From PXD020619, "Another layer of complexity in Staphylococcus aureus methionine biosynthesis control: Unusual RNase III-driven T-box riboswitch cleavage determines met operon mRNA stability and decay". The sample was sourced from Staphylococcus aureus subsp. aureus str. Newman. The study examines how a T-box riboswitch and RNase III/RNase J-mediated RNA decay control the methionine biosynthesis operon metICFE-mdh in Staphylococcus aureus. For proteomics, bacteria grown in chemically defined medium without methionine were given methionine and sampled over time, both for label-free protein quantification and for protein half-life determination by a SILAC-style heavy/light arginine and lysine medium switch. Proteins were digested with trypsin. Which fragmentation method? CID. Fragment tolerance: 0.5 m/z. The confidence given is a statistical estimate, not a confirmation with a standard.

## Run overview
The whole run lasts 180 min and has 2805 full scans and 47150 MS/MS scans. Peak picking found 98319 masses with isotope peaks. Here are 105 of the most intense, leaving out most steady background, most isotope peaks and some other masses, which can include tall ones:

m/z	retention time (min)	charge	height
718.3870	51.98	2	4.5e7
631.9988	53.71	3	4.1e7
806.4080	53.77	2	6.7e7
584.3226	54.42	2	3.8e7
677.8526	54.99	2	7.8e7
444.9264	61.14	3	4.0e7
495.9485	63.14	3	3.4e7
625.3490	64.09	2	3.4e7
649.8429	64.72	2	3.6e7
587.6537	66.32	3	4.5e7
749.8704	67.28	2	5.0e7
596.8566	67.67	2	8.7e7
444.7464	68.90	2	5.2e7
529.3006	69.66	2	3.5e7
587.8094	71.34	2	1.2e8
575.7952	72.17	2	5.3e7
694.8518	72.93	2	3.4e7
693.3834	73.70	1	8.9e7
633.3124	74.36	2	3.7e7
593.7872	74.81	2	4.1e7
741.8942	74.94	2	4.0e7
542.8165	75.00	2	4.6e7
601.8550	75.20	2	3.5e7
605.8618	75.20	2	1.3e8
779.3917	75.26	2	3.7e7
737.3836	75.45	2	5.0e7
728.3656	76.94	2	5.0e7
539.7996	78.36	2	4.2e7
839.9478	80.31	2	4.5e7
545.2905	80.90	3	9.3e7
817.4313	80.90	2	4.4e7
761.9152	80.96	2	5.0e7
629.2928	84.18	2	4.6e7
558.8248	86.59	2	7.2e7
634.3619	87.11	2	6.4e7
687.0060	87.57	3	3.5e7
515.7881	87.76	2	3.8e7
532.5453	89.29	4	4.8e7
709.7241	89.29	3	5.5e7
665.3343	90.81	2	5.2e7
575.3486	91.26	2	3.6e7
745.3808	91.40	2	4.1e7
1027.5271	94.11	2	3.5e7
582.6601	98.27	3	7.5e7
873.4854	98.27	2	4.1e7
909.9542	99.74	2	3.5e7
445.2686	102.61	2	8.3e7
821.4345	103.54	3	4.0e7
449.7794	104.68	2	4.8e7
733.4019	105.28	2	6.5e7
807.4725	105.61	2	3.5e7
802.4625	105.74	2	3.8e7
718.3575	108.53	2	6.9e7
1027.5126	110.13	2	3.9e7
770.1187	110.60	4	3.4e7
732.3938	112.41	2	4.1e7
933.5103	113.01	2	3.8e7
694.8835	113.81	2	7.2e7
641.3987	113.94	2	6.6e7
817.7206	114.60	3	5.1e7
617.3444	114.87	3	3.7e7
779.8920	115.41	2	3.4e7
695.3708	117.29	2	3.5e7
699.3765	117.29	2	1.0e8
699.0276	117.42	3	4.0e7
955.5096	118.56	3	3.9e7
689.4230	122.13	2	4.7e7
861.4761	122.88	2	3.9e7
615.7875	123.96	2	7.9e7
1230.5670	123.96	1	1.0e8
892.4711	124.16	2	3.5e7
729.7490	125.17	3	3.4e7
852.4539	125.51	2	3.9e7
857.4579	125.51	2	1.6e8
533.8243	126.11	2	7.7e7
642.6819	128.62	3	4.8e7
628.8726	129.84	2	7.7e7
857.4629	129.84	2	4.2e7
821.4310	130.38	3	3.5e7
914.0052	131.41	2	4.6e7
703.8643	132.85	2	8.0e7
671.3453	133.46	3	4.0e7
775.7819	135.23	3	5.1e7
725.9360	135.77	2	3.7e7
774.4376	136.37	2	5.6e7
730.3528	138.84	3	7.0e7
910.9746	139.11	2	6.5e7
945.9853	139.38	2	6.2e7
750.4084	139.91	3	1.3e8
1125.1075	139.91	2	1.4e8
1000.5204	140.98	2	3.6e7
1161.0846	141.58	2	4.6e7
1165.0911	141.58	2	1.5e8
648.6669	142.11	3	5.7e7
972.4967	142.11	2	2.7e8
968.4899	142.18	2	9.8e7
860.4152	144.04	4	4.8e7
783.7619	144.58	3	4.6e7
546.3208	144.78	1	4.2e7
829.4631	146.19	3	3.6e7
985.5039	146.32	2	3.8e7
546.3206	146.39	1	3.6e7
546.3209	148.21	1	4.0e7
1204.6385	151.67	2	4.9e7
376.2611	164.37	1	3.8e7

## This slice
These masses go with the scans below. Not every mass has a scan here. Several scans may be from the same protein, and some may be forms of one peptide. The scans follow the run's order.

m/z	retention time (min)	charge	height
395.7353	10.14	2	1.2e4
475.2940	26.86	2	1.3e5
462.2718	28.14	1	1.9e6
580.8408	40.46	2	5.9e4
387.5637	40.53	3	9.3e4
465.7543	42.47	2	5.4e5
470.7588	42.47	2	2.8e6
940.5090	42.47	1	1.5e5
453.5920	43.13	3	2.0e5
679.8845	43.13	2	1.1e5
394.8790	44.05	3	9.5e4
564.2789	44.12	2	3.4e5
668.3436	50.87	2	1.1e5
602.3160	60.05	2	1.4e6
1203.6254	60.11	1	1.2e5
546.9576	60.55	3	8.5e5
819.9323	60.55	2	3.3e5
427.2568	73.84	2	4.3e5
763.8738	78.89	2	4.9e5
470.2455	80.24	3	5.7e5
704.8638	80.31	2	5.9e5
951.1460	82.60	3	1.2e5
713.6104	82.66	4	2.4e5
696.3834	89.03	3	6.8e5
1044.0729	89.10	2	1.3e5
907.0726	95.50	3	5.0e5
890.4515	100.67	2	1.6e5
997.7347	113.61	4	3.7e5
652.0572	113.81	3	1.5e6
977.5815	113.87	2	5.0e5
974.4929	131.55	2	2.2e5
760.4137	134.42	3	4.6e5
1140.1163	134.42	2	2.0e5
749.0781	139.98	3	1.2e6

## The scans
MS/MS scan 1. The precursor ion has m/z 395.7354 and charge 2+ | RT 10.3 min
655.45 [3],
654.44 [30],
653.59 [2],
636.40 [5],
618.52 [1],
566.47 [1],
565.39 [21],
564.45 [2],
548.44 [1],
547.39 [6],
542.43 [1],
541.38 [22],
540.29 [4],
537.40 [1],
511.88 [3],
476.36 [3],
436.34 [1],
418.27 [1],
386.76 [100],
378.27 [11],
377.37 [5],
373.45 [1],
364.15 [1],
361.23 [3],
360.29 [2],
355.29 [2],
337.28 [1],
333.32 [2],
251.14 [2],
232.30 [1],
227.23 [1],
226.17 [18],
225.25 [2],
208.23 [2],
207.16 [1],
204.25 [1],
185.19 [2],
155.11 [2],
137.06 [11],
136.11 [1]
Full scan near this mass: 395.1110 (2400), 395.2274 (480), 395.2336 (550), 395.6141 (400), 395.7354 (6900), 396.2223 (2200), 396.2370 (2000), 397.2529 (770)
Call: K[+8.0142]IGEEAK[+8.0142]
Estimated probability: 0.99
Annotation: 137.06: y1-H2O, 155.11: y1, 208.23: y2-H2O, 226.17: y2, 355.29: y3, 386.76: precursor-H2O 2+, 541.38: y5, 542.43: y5 isotope, 547.39: b5-H2O, 565.39: b5, 566.47: b5 isotope, 654.44: y6, 655.45: y6 isotope

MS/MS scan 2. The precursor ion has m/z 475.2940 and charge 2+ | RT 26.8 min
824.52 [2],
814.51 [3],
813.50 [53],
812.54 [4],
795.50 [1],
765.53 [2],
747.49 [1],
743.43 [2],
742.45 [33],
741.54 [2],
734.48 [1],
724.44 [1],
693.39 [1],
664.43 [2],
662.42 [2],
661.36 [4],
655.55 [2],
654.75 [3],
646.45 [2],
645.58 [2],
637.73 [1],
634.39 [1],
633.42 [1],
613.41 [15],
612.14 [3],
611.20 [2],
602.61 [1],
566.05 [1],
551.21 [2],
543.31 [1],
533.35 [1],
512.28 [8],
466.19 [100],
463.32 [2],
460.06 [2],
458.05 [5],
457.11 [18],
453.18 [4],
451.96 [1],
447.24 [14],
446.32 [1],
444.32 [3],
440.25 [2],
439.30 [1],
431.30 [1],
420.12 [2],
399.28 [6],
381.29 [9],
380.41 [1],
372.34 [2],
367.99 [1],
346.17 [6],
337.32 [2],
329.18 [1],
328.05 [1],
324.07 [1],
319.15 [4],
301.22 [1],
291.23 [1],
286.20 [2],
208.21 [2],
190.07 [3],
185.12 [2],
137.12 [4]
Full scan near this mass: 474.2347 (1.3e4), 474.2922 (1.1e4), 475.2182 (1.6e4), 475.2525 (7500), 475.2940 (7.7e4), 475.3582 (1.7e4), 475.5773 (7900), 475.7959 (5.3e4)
Call: K[+8.0142]AETLLTR[+10.0083]
Estimated probability: 0.99
Annotation: 185.12: y1, 190.07: b2-H2O, 319.15: b3-H2O, 337.32: b3, 381.29: y3-H2O, 399.28: y3, 466.19: precursor-H2O 2+, 512.28: y4, 551.21: b5, 613.41: y5, 664.43: b6, 742.45: y6, 743.43: y6 isotope, 813.50: y7, 814.51: y7 isotope

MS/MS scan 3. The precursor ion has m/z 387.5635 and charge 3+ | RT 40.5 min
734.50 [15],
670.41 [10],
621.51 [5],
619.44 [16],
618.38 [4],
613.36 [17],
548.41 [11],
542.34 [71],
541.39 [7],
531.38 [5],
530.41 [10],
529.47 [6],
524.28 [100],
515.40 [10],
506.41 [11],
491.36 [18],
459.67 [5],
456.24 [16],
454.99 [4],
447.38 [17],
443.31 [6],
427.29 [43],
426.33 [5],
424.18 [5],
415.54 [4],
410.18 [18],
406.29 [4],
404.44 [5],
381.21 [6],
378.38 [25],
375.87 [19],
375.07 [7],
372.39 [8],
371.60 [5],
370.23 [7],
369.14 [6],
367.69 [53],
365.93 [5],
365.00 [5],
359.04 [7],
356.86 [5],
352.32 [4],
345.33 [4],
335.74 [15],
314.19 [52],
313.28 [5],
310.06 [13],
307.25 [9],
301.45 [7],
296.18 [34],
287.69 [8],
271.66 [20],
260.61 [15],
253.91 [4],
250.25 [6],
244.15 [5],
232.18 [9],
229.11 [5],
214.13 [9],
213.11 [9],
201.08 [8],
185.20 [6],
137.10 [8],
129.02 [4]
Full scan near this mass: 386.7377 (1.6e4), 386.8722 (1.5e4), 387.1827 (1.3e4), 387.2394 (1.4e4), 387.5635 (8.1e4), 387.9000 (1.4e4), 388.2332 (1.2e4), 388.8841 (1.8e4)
Call: LK[+8.0142]QLGADIER[+10.0083]
Estimated probability: 0.99
Annotation: 185.20: y1, 232.18: b2-H2O, 250.25: b2, 271.66: y4 2+, 296.18: y2-H2O, 307.25: y5 2+, 314.19: y2, 335.74: y6 2+, 367.69: b7 2+, 378.38: b3, 427.29: y3, 447.38: y8-H2O 2+, 456.24: y8 2+, 491.36: b4, 515.40: y9-H2O 2+, 524.28: y9 2+, 530.41: b5-H2O, 542.34: y4, 548.41: b5, 613.36: y5, 619.44: b6, 670.41: y6, 734.50: b7

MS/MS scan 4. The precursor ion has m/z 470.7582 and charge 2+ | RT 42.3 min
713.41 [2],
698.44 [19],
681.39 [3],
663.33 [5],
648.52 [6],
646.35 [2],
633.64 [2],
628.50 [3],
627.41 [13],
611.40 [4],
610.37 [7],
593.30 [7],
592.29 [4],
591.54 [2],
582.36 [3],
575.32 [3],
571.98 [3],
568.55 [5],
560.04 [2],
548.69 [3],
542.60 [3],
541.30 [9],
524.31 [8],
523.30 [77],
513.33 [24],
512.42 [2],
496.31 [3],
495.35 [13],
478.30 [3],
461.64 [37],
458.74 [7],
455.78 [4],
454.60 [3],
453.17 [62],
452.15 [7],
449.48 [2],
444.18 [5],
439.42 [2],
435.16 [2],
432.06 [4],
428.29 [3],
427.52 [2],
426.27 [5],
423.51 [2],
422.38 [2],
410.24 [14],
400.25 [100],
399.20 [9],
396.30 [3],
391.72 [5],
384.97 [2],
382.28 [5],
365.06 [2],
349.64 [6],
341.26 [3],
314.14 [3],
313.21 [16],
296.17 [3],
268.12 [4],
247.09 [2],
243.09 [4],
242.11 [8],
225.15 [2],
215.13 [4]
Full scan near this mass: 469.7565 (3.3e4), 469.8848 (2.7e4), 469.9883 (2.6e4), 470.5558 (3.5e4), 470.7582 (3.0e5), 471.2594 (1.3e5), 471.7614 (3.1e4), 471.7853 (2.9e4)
Call: ELANISAGR[+10.0083]
Estimated probability: 0.99
Annotation: 215.13: a2, 242.11: y2, 313.21: y3, 382.28: y4-H2O, 400.25: y4, 410.24: b4-H2O, 428.29: b4, 461.64: precursor-H2O 2+, 495.35: y5-H2O, 513.33: y5, 523.30: b5-H2O, 541.30: b5, 627.41: y6, 628.50: y6 isotope, 698.44: y7

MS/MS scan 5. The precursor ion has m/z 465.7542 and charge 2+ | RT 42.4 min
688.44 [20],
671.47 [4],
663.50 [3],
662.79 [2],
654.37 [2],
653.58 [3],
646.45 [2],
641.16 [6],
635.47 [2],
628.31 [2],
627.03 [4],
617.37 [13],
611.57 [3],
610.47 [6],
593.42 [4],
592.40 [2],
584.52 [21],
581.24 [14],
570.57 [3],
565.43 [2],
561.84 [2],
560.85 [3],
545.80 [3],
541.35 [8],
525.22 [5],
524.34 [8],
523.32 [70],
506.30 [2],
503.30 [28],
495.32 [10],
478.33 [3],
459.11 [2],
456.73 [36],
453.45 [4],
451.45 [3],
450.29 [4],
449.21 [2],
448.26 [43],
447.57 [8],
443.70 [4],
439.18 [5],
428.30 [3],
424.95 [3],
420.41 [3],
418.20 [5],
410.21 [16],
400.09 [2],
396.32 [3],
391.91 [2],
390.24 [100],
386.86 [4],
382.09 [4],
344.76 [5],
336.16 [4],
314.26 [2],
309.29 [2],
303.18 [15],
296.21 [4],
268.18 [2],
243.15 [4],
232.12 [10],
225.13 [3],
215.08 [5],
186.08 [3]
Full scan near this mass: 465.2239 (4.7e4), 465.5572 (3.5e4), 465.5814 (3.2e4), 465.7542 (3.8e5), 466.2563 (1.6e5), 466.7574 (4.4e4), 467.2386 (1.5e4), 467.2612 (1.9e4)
Against scan 4, the neutral mass is about 10.01 Da lighter. Shared peaks include that scan's b4 and b5. Moved by the same mass: scan 4's y2 to 232.12, y3 to 303.18, y4 to 390.24, y5 to 503.30, y6 to 617.37.
Call: ELANISAGR
Estimated probability: 0.99
Annotation: 225.13: b2-H2O, 232.12: y2, 243.15: b2, 296.21: b3-H2O, 303.18: y3, 314.26: b3, 390.24: y4, 410.21: b4-H2O, 428.30: b4, 456.73: precursor-H2O 2+, 503.30: y5, 523.32: b5-H2O, 541.35: b5, 617.37: y6, 628.31: b6, 688.44: y7

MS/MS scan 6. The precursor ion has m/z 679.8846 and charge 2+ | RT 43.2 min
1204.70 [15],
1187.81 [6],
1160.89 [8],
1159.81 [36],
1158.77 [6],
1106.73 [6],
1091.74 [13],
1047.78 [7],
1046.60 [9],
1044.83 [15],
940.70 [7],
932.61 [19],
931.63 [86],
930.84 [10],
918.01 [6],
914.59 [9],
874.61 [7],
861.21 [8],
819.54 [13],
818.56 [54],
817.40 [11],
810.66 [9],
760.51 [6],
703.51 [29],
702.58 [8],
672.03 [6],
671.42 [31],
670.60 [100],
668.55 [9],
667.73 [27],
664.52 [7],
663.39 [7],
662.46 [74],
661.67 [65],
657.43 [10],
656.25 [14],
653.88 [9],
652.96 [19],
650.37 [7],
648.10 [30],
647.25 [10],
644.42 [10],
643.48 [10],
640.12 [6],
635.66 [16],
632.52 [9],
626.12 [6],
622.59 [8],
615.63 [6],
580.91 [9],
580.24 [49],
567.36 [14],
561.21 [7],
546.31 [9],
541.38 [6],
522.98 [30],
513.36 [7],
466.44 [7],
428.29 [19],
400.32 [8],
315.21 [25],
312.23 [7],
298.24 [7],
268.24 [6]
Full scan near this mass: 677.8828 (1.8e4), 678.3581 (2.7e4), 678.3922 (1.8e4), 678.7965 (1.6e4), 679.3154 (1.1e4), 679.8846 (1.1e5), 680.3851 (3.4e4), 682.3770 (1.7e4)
Call: AQDIIDK[+8.0142]NNALK[+8.0142]
Estimated probability: 0.99
Annotation: 268.24: y2, 298.24: b3-NH3, 315.21: b3, 400.32: a4, 428.29: b4, 466.44: y8 2+, 513.36: a5, 522.98: y9 2+, 541.38: b5, 546.31: b10 2+, 567.36: y5, 580.24: y10 2+, 656.25: b6, 670.60: precursor-H2O 2+, 703.51: y6, 818.56: y7, 819.54: y7 isotope, 914.59: y8-NH3, 931.63: y8, 932.61: y8 isotope, 1044.83: y9, 1091.74: b10, 1159.81: y10, 1160.89: y10 isotope, 1187.81: b11-NH3, 1204.70: b11

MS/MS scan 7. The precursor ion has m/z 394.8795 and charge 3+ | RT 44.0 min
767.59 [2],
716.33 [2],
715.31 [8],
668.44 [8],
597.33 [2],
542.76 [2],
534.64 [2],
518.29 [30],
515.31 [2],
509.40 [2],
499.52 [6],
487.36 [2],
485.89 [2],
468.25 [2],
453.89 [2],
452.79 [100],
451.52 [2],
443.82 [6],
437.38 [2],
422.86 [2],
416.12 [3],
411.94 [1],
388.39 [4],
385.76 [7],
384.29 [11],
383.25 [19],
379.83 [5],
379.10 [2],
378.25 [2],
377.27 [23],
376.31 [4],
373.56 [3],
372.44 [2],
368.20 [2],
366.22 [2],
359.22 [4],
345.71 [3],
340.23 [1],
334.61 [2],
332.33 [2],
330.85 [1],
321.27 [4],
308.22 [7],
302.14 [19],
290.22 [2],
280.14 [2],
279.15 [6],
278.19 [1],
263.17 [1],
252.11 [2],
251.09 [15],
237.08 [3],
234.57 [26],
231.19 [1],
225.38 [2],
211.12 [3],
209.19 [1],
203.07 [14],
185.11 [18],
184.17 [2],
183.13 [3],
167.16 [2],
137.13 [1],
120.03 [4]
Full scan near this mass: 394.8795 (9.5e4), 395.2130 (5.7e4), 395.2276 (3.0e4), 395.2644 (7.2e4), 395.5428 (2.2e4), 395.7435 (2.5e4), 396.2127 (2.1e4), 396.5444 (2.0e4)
Call: FMHVAEFK[+8.0142]R[+10.0083]
Estimated probability: 0.99
Annotation: 185.11: y1, 234.57: y3 2+, 251.09: a2, 279.15: b2, 302.14: y7 3+, 321.27: y2, 334.61: y5 2+, 416.12: b3, 452.79: y7 2+, 468.25: y3, 518.29: y8 2+, 597.33: y4, 668.44: y5, 715.31: b6, 716.33: b6 isotope

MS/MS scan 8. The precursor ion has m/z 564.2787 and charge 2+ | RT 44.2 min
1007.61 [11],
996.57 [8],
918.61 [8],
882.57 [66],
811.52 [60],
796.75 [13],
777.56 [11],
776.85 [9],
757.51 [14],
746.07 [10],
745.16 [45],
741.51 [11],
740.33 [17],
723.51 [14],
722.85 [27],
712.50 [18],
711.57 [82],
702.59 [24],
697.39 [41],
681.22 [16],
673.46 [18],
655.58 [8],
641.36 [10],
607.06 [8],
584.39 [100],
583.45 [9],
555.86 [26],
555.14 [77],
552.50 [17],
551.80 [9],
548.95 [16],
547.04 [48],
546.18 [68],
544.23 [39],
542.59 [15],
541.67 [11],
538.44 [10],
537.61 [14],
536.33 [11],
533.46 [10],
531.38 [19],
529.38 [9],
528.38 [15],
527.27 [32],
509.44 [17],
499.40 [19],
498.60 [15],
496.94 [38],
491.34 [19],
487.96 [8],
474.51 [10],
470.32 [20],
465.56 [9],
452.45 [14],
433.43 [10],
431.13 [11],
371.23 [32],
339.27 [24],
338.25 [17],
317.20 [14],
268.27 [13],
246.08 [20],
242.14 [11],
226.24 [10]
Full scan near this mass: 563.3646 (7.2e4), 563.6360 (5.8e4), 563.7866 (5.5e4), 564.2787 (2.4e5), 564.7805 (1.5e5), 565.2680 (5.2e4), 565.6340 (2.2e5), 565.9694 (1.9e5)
Call: MNANINVEGR[+10.0083]
Estimated probability: 0.99
Annotation: 242.14: y2, 246.08: b2, 317.20: b3, 371.23: y3, 431.13: b4, 470.32: y4, 527.27: b5-NH3, 528.38: b5-NH3 isotope, 544.23: b5, 555.14: precursor-H2O 2+, 584.39: y5, 641.36: b6-NH3, 697.39: y6, 757.51: b7, 811.52: y7, 882.57: y8, 996.57: y9

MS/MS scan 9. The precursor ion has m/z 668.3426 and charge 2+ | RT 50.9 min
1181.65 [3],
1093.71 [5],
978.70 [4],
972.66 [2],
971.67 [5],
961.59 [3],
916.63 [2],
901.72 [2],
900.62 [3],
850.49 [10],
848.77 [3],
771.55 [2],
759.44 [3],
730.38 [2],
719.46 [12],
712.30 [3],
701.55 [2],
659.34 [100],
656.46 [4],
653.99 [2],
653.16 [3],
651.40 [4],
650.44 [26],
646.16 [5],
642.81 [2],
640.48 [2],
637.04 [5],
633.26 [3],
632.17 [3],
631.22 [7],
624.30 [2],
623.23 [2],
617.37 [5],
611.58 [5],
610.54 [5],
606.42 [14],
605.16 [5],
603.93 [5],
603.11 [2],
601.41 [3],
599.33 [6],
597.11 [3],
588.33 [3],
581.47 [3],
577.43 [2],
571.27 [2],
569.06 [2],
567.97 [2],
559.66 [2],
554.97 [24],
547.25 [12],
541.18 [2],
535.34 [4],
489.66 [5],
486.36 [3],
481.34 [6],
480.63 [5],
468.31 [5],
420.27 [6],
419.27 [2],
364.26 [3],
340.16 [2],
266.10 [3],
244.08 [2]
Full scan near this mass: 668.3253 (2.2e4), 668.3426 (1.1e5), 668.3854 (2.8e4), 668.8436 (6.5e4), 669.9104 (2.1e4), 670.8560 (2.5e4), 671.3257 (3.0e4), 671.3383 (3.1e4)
Call: EIDQMIADK[+8.0142]EK[+8.0142]
Estimated probability: 0.99
Annotation: 266.10: y2-H2O, 340.16: b3-H2O, 420.27: y3, 468.31: b4-H2O, 486.36: b4, 535.34: y4, 547.25: y9 2+, 588.33: y5-H2O, 599.33: b5-H2O, 603.93: y10 2+, 606.42: y5, 617.37: b5, 659.34: precursor-H2O 2+, 701.55: y6-H2O, 712.30: b6-H2O, 719.46: y6, 730.38: b6, 850.49: y7, 961.59: y8-NH3, 978.70: y8, 1093.71: y9, 1181.65: b10

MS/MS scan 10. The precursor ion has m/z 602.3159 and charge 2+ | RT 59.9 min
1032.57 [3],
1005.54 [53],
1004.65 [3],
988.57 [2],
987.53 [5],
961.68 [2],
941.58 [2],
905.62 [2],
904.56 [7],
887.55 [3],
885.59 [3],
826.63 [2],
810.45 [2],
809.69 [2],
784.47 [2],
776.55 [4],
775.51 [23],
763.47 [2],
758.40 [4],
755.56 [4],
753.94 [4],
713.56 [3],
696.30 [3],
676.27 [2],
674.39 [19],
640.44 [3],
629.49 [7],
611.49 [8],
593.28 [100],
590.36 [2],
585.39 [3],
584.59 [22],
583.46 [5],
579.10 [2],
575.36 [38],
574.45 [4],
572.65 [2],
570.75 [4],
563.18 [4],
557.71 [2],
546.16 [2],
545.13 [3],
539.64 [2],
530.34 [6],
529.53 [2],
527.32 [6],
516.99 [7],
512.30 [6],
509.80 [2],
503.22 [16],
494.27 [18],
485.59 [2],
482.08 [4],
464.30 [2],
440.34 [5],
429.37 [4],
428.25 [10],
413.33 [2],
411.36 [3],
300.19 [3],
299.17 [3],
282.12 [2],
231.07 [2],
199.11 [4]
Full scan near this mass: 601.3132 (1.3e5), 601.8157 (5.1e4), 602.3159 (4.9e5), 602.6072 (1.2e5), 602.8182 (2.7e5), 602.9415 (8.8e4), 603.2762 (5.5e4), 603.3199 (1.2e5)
Call: VVTETVFENR[+10.0083]
Estimated probability: 0.99
Annotation: 299.17: y2, 428.25: y3, 494.27: y8-H2O 2+, 503.22: y8 2+, 512.30: b5-H2O, 530.34: b5, 575.36: y4, 593.28: precursor-H2O 2+, 611.49: b6-H2O, 629.49: b6, 674.39: y5, 775.51: y6, 904.56: y7, 987.53: y8-H2O, 1005.54: y8

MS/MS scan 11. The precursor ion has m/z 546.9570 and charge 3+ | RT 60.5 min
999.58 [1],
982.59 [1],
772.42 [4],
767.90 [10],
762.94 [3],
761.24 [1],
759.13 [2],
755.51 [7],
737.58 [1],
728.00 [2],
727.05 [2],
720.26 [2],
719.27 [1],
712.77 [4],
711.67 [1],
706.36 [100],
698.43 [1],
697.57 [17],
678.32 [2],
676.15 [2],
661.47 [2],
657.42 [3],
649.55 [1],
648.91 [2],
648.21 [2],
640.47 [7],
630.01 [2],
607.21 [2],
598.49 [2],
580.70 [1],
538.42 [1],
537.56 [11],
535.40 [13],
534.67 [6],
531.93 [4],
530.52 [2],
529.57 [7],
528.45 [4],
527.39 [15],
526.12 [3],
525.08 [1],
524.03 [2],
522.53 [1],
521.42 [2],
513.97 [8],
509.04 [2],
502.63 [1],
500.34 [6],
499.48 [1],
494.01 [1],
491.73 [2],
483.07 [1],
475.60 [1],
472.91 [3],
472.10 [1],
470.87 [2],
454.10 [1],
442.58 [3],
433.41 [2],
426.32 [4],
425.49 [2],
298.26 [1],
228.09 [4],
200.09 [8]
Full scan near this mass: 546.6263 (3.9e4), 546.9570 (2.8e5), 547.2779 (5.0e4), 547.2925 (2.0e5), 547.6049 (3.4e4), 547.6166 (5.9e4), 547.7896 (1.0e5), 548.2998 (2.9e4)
Call: NIDK[+8.0142]YNQDLTQIR[+10.0083]
Estimated probability: 0.99
Annotation: 200.09: a2, 228.09: b2, 426.32: y3, 500.34: b8 2+, 527.39: y4, 528.45: y4 isotope, 598.49: b10-H2O 2+, 640.47: y5, 697.57: y11-H2O 2+, 706.36: y11 2+, 755.51: y6, 762.94: y12 2+

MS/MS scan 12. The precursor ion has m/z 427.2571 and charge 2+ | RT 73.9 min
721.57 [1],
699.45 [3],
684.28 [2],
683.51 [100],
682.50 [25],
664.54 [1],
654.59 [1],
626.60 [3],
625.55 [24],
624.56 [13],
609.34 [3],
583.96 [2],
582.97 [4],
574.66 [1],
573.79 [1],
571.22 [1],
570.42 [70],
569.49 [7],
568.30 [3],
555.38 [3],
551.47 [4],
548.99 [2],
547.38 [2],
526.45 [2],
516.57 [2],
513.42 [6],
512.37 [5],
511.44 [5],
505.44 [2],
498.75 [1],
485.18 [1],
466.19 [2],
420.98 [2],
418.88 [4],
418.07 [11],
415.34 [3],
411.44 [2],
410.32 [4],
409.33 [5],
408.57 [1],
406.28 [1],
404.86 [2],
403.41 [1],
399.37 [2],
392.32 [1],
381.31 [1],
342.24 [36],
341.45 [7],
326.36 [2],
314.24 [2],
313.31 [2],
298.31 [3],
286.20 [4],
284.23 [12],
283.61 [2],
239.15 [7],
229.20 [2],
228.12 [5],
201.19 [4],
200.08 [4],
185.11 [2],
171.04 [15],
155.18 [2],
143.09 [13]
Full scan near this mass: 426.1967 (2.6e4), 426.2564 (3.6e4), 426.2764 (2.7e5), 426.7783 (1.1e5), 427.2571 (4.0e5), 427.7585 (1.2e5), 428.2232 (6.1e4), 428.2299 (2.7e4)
Call: GLIGNLMK[+8.0142]
Estimated probability: 0.99
Annotation: 143.09: a2, 155.18: y1, 171.04: b2, 284.23: b3, 286.20: y2, 341.45: b4, 342.24: y6 2+, 418.07: precursor-H2O 2+, 513.42: y4, 551.47: b6-NH3, 568.30: b6, 570.42: y5, 571.22: y5 isotope, 682.50: b7-NH3, 683.51: y6, 699.45: b7

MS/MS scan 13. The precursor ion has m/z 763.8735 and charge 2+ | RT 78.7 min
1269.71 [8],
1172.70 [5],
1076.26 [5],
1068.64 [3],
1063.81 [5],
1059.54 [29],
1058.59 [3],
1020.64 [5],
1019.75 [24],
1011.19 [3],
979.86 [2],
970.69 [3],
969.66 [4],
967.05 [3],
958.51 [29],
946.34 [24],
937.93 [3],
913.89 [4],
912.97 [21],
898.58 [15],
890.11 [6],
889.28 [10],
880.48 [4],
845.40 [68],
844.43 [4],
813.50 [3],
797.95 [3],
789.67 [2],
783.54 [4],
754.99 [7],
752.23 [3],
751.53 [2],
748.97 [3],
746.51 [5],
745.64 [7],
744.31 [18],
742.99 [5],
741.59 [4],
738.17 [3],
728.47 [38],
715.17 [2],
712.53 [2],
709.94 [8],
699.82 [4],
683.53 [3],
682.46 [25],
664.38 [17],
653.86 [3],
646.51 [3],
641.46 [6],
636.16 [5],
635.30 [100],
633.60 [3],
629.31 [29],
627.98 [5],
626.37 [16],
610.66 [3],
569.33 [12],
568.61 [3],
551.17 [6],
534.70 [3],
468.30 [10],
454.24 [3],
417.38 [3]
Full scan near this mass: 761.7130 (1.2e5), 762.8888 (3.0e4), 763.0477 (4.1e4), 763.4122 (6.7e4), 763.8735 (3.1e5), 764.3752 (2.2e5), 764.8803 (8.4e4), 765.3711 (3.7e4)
Call: AGEPLTITDPDMTR[+10.0083]
Estimated probability: 0.99
Annotation: 417.38: y3, 468.30: b5, 569.33: b6, 626.37: y11-H2O 2+, 629.31: y5, 635.30: y11 2+, 664.38: b7-H2O, 682.46: b7, 683.53: b7 isotope, 728.47: y13 2+, 744.31: y6, 754.99: precursor-H2O 2+, 783.54: b8, 845.40: y7, 880.48: b9-H2O, 898.58: b9, 958.51: y8, 1059.54: y9, 1172.70: y10, 1269.71: y11

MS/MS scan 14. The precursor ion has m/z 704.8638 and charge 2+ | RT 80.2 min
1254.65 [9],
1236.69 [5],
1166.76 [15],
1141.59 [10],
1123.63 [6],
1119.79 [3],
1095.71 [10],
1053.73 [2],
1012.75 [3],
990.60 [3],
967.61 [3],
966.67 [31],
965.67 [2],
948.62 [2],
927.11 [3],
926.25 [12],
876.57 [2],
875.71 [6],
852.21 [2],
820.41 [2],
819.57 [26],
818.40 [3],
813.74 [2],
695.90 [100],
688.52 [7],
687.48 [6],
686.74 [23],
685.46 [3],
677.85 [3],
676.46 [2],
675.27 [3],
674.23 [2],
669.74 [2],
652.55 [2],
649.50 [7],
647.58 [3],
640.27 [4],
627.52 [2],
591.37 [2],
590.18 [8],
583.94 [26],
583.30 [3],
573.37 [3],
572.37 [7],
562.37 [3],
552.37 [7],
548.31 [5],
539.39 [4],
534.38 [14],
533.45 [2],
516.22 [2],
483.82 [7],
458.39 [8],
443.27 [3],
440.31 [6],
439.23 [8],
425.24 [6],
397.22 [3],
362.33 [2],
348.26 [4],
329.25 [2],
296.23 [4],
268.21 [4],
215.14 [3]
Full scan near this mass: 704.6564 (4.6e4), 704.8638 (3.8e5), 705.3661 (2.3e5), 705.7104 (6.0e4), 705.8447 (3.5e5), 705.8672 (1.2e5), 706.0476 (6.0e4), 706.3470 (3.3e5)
Call: EIAEFIGDHEIK[+8.0142]
Estimated probability: 0.99
Annotation: 268.21: y2, 296.23: b3-H2O, 425.24: b4-H2O, 443.27: b4, 534.38: y4, 562.37: a5, 572.37: b5-H2O, 583.94: y10 2+, 649.50: y5, 685.46: b6-H2O, 688.52: y6-H2O, 695.90: precursor-H2O 2+, 819.57: y7, 820.41: y7 isotope, 948.62: y8-H2O, 966.67: y8, 967.61: y8 isotope, 1095.71: y9, 1123.63: b10-H2O, 1141.59: b10, 1166.76: y10, 1236.69: b11-H2O, 1254.65: b11

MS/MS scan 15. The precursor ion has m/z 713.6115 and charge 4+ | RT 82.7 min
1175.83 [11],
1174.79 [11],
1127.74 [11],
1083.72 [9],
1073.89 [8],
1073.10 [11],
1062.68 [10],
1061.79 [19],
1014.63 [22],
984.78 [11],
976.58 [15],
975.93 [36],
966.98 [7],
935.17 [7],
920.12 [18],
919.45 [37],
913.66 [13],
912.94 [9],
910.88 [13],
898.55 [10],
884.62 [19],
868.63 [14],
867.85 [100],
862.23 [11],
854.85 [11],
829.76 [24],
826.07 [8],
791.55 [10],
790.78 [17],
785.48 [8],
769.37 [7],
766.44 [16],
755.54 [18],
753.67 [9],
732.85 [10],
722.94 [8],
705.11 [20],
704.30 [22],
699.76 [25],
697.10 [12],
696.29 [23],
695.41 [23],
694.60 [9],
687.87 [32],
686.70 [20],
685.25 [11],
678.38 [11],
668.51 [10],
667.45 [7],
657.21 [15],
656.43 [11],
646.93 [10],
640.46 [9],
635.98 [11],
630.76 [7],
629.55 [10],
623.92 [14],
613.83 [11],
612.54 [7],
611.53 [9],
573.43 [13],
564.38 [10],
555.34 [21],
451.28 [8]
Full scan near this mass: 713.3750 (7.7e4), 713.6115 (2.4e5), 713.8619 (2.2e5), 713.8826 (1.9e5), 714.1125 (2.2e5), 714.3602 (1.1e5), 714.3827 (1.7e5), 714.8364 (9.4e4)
Call: NK[+8.0142]DDIIGHIEEDR[+10.0083]NSNVESIQIER[+10.0083]
Estimated probability: 0.99
Annotation: 451.28: b8 2+, 555.34: y4, 668.51: y5, 694.60: b12 2+, 755.54: y6, 790.78: y13 2+, 867.85: y22 3+, 884.62: y7, 919.45: y15 2+, 935.17: b16 2+, 966.98: y16-H2O 2+, 975.93: y16 2+, 984.78: b17 2+, 1014.63: b9, 1073.10: y18 2+

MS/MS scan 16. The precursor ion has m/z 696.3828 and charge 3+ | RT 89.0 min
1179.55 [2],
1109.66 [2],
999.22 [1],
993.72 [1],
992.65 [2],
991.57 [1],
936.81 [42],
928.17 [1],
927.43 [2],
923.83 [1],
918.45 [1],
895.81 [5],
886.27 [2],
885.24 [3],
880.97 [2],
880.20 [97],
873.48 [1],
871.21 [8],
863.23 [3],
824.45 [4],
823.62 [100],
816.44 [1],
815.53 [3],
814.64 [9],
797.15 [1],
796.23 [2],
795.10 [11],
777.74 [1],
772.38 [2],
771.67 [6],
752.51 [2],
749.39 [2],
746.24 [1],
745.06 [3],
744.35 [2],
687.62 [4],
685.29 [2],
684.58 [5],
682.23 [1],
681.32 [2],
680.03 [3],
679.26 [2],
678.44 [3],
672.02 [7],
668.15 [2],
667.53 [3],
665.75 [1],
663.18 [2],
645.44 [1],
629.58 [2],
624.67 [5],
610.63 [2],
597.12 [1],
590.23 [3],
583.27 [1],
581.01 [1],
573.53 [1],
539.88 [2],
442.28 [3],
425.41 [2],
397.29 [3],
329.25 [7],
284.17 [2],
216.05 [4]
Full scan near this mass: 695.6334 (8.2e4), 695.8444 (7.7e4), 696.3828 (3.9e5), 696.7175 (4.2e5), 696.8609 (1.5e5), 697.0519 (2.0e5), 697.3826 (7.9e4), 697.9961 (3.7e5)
Call: TNIIGTENVLQSAIHQNVK[+8.0142]
Estimated probability: 0.99
Annotation: 216.05: b2, 329.25: b3, 442.28: b4, 680.03: y12 2+, 744.35: y13 2+, 795.10: y14 2+, 814.64: y15-H2O 2+, 823.62: y15 2+, 880.20: y16 2+, 936.81: y17 2+

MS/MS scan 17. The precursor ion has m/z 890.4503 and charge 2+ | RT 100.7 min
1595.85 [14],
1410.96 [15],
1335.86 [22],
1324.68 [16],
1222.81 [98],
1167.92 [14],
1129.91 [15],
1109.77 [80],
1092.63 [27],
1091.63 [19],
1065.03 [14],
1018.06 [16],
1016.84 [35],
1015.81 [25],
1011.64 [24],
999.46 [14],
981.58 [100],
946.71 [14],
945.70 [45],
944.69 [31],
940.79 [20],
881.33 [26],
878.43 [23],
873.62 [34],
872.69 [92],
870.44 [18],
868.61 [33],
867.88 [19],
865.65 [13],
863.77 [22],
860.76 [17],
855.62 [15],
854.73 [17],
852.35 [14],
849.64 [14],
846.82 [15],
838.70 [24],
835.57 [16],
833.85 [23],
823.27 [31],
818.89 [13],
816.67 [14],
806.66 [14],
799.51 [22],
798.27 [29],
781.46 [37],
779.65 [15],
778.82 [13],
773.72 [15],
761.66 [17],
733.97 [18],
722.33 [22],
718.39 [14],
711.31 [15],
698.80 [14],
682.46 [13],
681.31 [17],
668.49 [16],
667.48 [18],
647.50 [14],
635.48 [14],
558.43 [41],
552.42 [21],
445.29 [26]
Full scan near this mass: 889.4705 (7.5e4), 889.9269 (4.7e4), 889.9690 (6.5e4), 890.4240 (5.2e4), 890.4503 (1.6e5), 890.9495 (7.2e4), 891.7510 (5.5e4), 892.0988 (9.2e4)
Call: IAEMIIQSLNDETHR[+10.0083]
Estimated probability: 0.99
Annotation: 445.29: b4, 552.42: y4, 558.43: b5, 667.48: y5, 733.97: y12 2+, 781.46: y6, 868.61: b8-H2O, 981.58: y8, 1091.63: y9-H2O, 1092.63: y9-NH3, 1109.77: y9, 1222.81: y10, 1335.86: y11, 1595.85: y13 or b14

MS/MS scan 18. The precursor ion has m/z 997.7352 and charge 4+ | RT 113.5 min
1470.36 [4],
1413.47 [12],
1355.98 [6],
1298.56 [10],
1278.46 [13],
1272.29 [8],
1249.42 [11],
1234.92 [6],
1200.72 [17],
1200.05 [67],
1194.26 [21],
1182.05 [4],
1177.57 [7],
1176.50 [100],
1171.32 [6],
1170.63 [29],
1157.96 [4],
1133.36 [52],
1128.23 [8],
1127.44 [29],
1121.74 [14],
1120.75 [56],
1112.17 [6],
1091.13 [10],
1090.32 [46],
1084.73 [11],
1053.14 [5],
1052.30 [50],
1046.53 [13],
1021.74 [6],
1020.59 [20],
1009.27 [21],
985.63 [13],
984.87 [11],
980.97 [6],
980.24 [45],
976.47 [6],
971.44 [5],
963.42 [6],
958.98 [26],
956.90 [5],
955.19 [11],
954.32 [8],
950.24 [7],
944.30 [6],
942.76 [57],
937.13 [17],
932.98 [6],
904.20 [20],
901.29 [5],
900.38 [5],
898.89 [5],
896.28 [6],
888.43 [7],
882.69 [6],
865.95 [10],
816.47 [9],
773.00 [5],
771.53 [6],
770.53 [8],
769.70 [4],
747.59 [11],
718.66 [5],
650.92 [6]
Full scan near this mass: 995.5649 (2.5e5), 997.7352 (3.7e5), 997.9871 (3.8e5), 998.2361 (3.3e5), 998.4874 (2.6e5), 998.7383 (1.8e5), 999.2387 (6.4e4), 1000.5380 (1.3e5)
Call: GVSFAEENESLDDQNISIAGHTFIDR[+10.0083]PNYQFTNLK[+8.0142]
Estimated probability: 0.99
Annotation: 747.59: y19 3+, 816.47: b8-H2O, 865.95: y22 3+, 942.76: y24 3+, 963.42: b9, 980.24: y25 3+, 1009.27: y26 3+, 1020.59: y17 2+, 1052.30: y27 3+, 1090.32: y28 3+, 1120.75: y19 2+, 1133.36: y29 3+, 1157.96: b22 2+, 1176.50: y30 3+, 1200.05: y31 3+, 1278.46: b12, 1298.56: y10 or y22 2+, 1355.98: y23 2+, 1413.47: y24 2+

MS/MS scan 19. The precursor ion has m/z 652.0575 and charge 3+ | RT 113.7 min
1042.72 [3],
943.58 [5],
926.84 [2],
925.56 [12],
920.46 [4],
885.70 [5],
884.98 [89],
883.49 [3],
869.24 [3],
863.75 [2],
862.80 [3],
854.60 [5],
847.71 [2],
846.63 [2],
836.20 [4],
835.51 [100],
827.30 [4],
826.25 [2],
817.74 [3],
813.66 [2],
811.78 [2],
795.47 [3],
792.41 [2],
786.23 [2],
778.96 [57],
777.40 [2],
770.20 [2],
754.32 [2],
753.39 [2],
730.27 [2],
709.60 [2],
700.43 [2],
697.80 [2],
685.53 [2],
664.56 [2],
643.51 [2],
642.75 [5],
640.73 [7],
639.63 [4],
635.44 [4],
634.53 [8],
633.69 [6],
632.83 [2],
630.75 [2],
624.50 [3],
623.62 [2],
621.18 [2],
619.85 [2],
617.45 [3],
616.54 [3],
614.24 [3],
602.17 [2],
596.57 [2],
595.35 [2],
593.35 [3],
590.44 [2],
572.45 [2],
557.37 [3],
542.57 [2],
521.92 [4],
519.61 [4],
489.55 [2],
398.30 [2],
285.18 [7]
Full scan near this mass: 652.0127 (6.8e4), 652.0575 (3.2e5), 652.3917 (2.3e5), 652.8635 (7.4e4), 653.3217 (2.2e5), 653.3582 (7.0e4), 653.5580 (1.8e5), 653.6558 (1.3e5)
Call: NAVLPILTASLLASDK[+8.0142]PSK[+8.0142]
Estimated probability: 0.90
Annotation: 285.18: b3, 398.30: b4, 617.45: y12 2+, 778.96: y15 2+, 835.51: y16 2+, 884.98: y17 2+

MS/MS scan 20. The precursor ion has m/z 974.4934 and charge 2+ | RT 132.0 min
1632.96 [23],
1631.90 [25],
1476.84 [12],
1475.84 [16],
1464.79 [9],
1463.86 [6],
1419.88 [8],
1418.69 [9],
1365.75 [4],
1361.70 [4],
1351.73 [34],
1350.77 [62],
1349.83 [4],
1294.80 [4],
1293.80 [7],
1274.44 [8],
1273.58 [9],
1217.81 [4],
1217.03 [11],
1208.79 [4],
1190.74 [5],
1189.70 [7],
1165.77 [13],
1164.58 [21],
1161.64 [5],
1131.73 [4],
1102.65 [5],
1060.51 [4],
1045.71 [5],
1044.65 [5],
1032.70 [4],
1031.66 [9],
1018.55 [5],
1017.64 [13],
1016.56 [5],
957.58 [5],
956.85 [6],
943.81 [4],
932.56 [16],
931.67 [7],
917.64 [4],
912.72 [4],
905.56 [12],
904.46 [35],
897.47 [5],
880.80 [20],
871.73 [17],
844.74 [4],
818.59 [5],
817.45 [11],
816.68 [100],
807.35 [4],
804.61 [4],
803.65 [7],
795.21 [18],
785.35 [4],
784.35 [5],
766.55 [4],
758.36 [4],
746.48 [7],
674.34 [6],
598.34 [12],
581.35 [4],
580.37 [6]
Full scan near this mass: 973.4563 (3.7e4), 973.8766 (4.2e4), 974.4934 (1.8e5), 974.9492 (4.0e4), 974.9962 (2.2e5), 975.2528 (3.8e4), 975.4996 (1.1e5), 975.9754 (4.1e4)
Call: TSQPAIGEFISAYEELGK[+8.0142]
Estimated probability: 0.99
Annotation: 580.37: b6-H2O, 598.34: b6, 746.48: y6, 766.55: b8-H2O, 784.35: b8, 816.68: y15 2+, 817.45: y7, 818.59: y7 isotope, 871.73: y16-H2O 2+, 880.80: y16 2+, 904.46: y8, 905.56: y8 isotope, 1016.56: a10, 1017.64: y9, 1018.55: y9 isotope, 1044.65: b10, 1131.73: b11, 1164.58: y10, 1165.77: y10 isotope, 1293.80: y11, 1294.80: y11 isotope, 1350.77: y12, 1351.73: y12 isotope, 1365.75: b13, 1463.86: y13, 1631.90: y15, 1632.96: y15 isotope

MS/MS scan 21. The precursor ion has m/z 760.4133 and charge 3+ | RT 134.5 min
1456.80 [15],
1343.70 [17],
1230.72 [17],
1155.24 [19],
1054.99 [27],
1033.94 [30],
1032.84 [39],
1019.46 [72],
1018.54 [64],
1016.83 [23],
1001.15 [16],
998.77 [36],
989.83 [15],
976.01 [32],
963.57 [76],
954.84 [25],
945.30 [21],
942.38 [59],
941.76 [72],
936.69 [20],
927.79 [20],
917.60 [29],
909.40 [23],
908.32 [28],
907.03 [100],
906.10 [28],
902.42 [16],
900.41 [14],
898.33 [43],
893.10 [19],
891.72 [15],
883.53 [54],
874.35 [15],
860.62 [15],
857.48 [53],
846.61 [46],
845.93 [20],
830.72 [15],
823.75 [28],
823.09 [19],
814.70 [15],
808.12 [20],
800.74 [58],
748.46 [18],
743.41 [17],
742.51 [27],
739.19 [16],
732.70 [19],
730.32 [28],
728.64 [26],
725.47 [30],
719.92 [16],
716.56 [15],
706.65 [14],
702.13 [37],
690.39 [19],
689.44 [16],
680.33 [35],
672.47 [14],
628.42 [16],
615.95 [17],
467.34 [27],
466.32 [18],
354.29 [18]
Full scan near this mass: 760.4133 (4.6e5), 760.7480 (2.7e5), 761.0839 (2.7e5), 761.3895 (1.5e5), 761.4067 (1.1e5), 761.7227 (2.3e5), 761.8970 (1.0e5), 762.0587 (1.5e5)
Call: AVLSLSDSEQEALIEQVIAQK[+8.0142]
Estimated probability: 0.99
Annotation: 354.29: y3, 466.32: b5-H2O, 467.34: y4, 615.95: b12 2+, 672.47: b13 2+, 689.44: y12 2+, 719.92: b14-H2O 2+, 857.48: b16 2+, 898.33: y16 2+ or b17-H2O 2+, 902.42: b9, 907.03: b17 2+, 936.69: y8, 963.57: b18 2+, 998.77: y18 2+, 1054.99: y19 2+, 1230.72: b12, 1343.70: b13, 1456.80: b14

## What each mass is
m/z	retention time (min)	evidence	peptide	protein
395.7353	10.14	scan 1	K[+8.0142]IGEEAK[+8.0142]	frr
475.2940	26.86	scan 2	K[+8.0142]AETLLTR[+10.0083]	capE
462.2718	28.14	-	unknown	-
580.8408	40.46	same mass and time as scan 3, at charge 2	LK[+8.0142]QLGADIER[+10.0083]	murA1
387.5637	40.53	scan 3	LK[+8.0142]QLGADIER[+10.0083]	murA1
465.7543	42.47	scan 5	ELANISAGR	frr
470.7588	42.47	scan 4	ELANISAGR[+10.0083]	frr
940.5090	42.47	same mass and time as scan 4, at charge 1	ELANISAGR[+10.0083]	frr
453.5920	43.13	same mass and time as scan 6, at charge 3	AQDIIDK[+8.0142]NNALK[+8.0142]	prfB
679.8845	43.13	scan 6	AQDIIDK[+8.0142]NNALK[+8.0142]	prfB
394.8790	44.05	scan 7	FMHVAEFK[+8.0142]R[+10.0083]	murA1
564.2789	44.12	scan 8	MNANINVEGR[+10.0083]	murA1
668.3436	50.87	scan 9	EIDQMIADK[+8.0142]EK[+8.0142]	frr
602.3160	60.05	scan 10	VVTETVFENR[+10.0083]	murA1
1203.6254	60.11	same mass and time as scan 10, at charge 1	VVTETVFENR[+10.0083]	murA1
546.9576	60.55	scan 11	NIDK[+8.0142]YNQDLTQIR[+10.0083]	prfB
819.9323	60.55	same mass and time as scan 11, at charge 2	NIDK[+8.0142]YNQDLTQIR[+10.0083]	prfB
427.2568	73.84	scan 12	GLIGNLMK[+8.0142]	SAV1425
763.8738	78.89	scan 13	AGEPLTITDPDMTR[+10.0083]	capE
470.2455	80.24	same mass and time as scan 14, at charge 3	EIAEFIGDHEIK[+8.0142]	SAV1425
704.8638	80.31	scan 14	EIAEFIGDHEIK[+8.0142]	SAV1425
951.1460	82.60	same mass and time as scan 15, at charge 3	NK[+8.0142]DDIIGHIEEDR[+10.0083]NSNVESIQIER[+10.0083]	Chromosome partioning ParB family protein (A0A0H3KJC5)
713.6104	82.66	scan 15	NK[+8.0142]DDIIGHIEEDR[+10.0083]NSNVESIQIER[+10.0083]	Chromosome partioning ParB family protein (A0A0H3KJC5)
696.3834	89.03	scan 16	TNIIGTENVLQSAIHQNVK[+8.0142]	capE
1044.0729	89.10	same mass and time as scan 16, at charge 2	TNIIGTENVLQSAIHQNVK[+8.0142]	capE
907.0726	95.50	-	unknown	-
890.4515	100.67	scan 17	IAEMIIQSLNDETHR[+10.0083]	capD
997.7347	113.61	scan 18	GVSFAEENESLDDQNISIAGHTFIDR[+10.0083]PNYQFTNLK[+8.0142]	srtA
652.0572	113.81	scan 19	NAVLPILTASLLASDK[+8.0142]PSK[+8.0142]	murA1
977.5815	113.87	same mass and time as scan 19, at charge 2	NAVLPILTASLLASDK[+8.0142]PSK[+8.0142]	murA1
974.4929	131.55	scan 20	TSQPAIGEFISAYEELGK[+8.0142]	SAV1425
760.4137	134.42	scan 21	AVLSLSDSEQEALIEQVIAQK[+8.0142]	Chromosome partioning ParB family protein (A0A0H3KJC5)
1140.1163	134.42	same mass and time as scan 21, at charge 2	AVLSLSDSEQEALIEQVIAQK[+8.0142]	Chromosome partioning ParB family protein (A0A0H3KJC5)
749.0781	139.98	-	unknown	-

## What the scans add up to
- Scans 1, 4, 5 and 9: 3 peptides of Ribosome-recycling factor (frr, A6QGF9). These scans cover residues 22-30, 118-124 and 169-179 of its 184 residues.
- Scans 2, 13 and 16: 3 peptides of UDP-glucose 4-epimerase (capE, A0A0H3K6B9). These scans cover residues 99-117, 184-197 and 259-266 of its 342 residues.
- Scans 3, 7, 8, 10 and 19: 5 peptides of UDP-N-acetylglucosamine 1-carboxyvinyltransferase 1 (murA1, Q931H5). These scans cover residues 23-41, 325-353 and 409-418 of its 421 residues.
- Scans 6 and 11: 2 peptides of Peptide chain release factor 2 (prfB, Q99VM1). These scans cover residues 9-21 and 52-63 of its 369 residues.
- Scans 12, 14 and 20: 3 peptides of DegV domain-containing protein SAV1425 (SAV1425, P67370). These scans cover residues 61-78, 176-183 and 214-225 of its 279 residues.
- Scans 15 and 21: 2 peptides of Chromosome partioning ParB family protein (NWMN_2609, A0A0H3KJC5). These scans cover residues 13-36 and 188-208 of its 279 residues.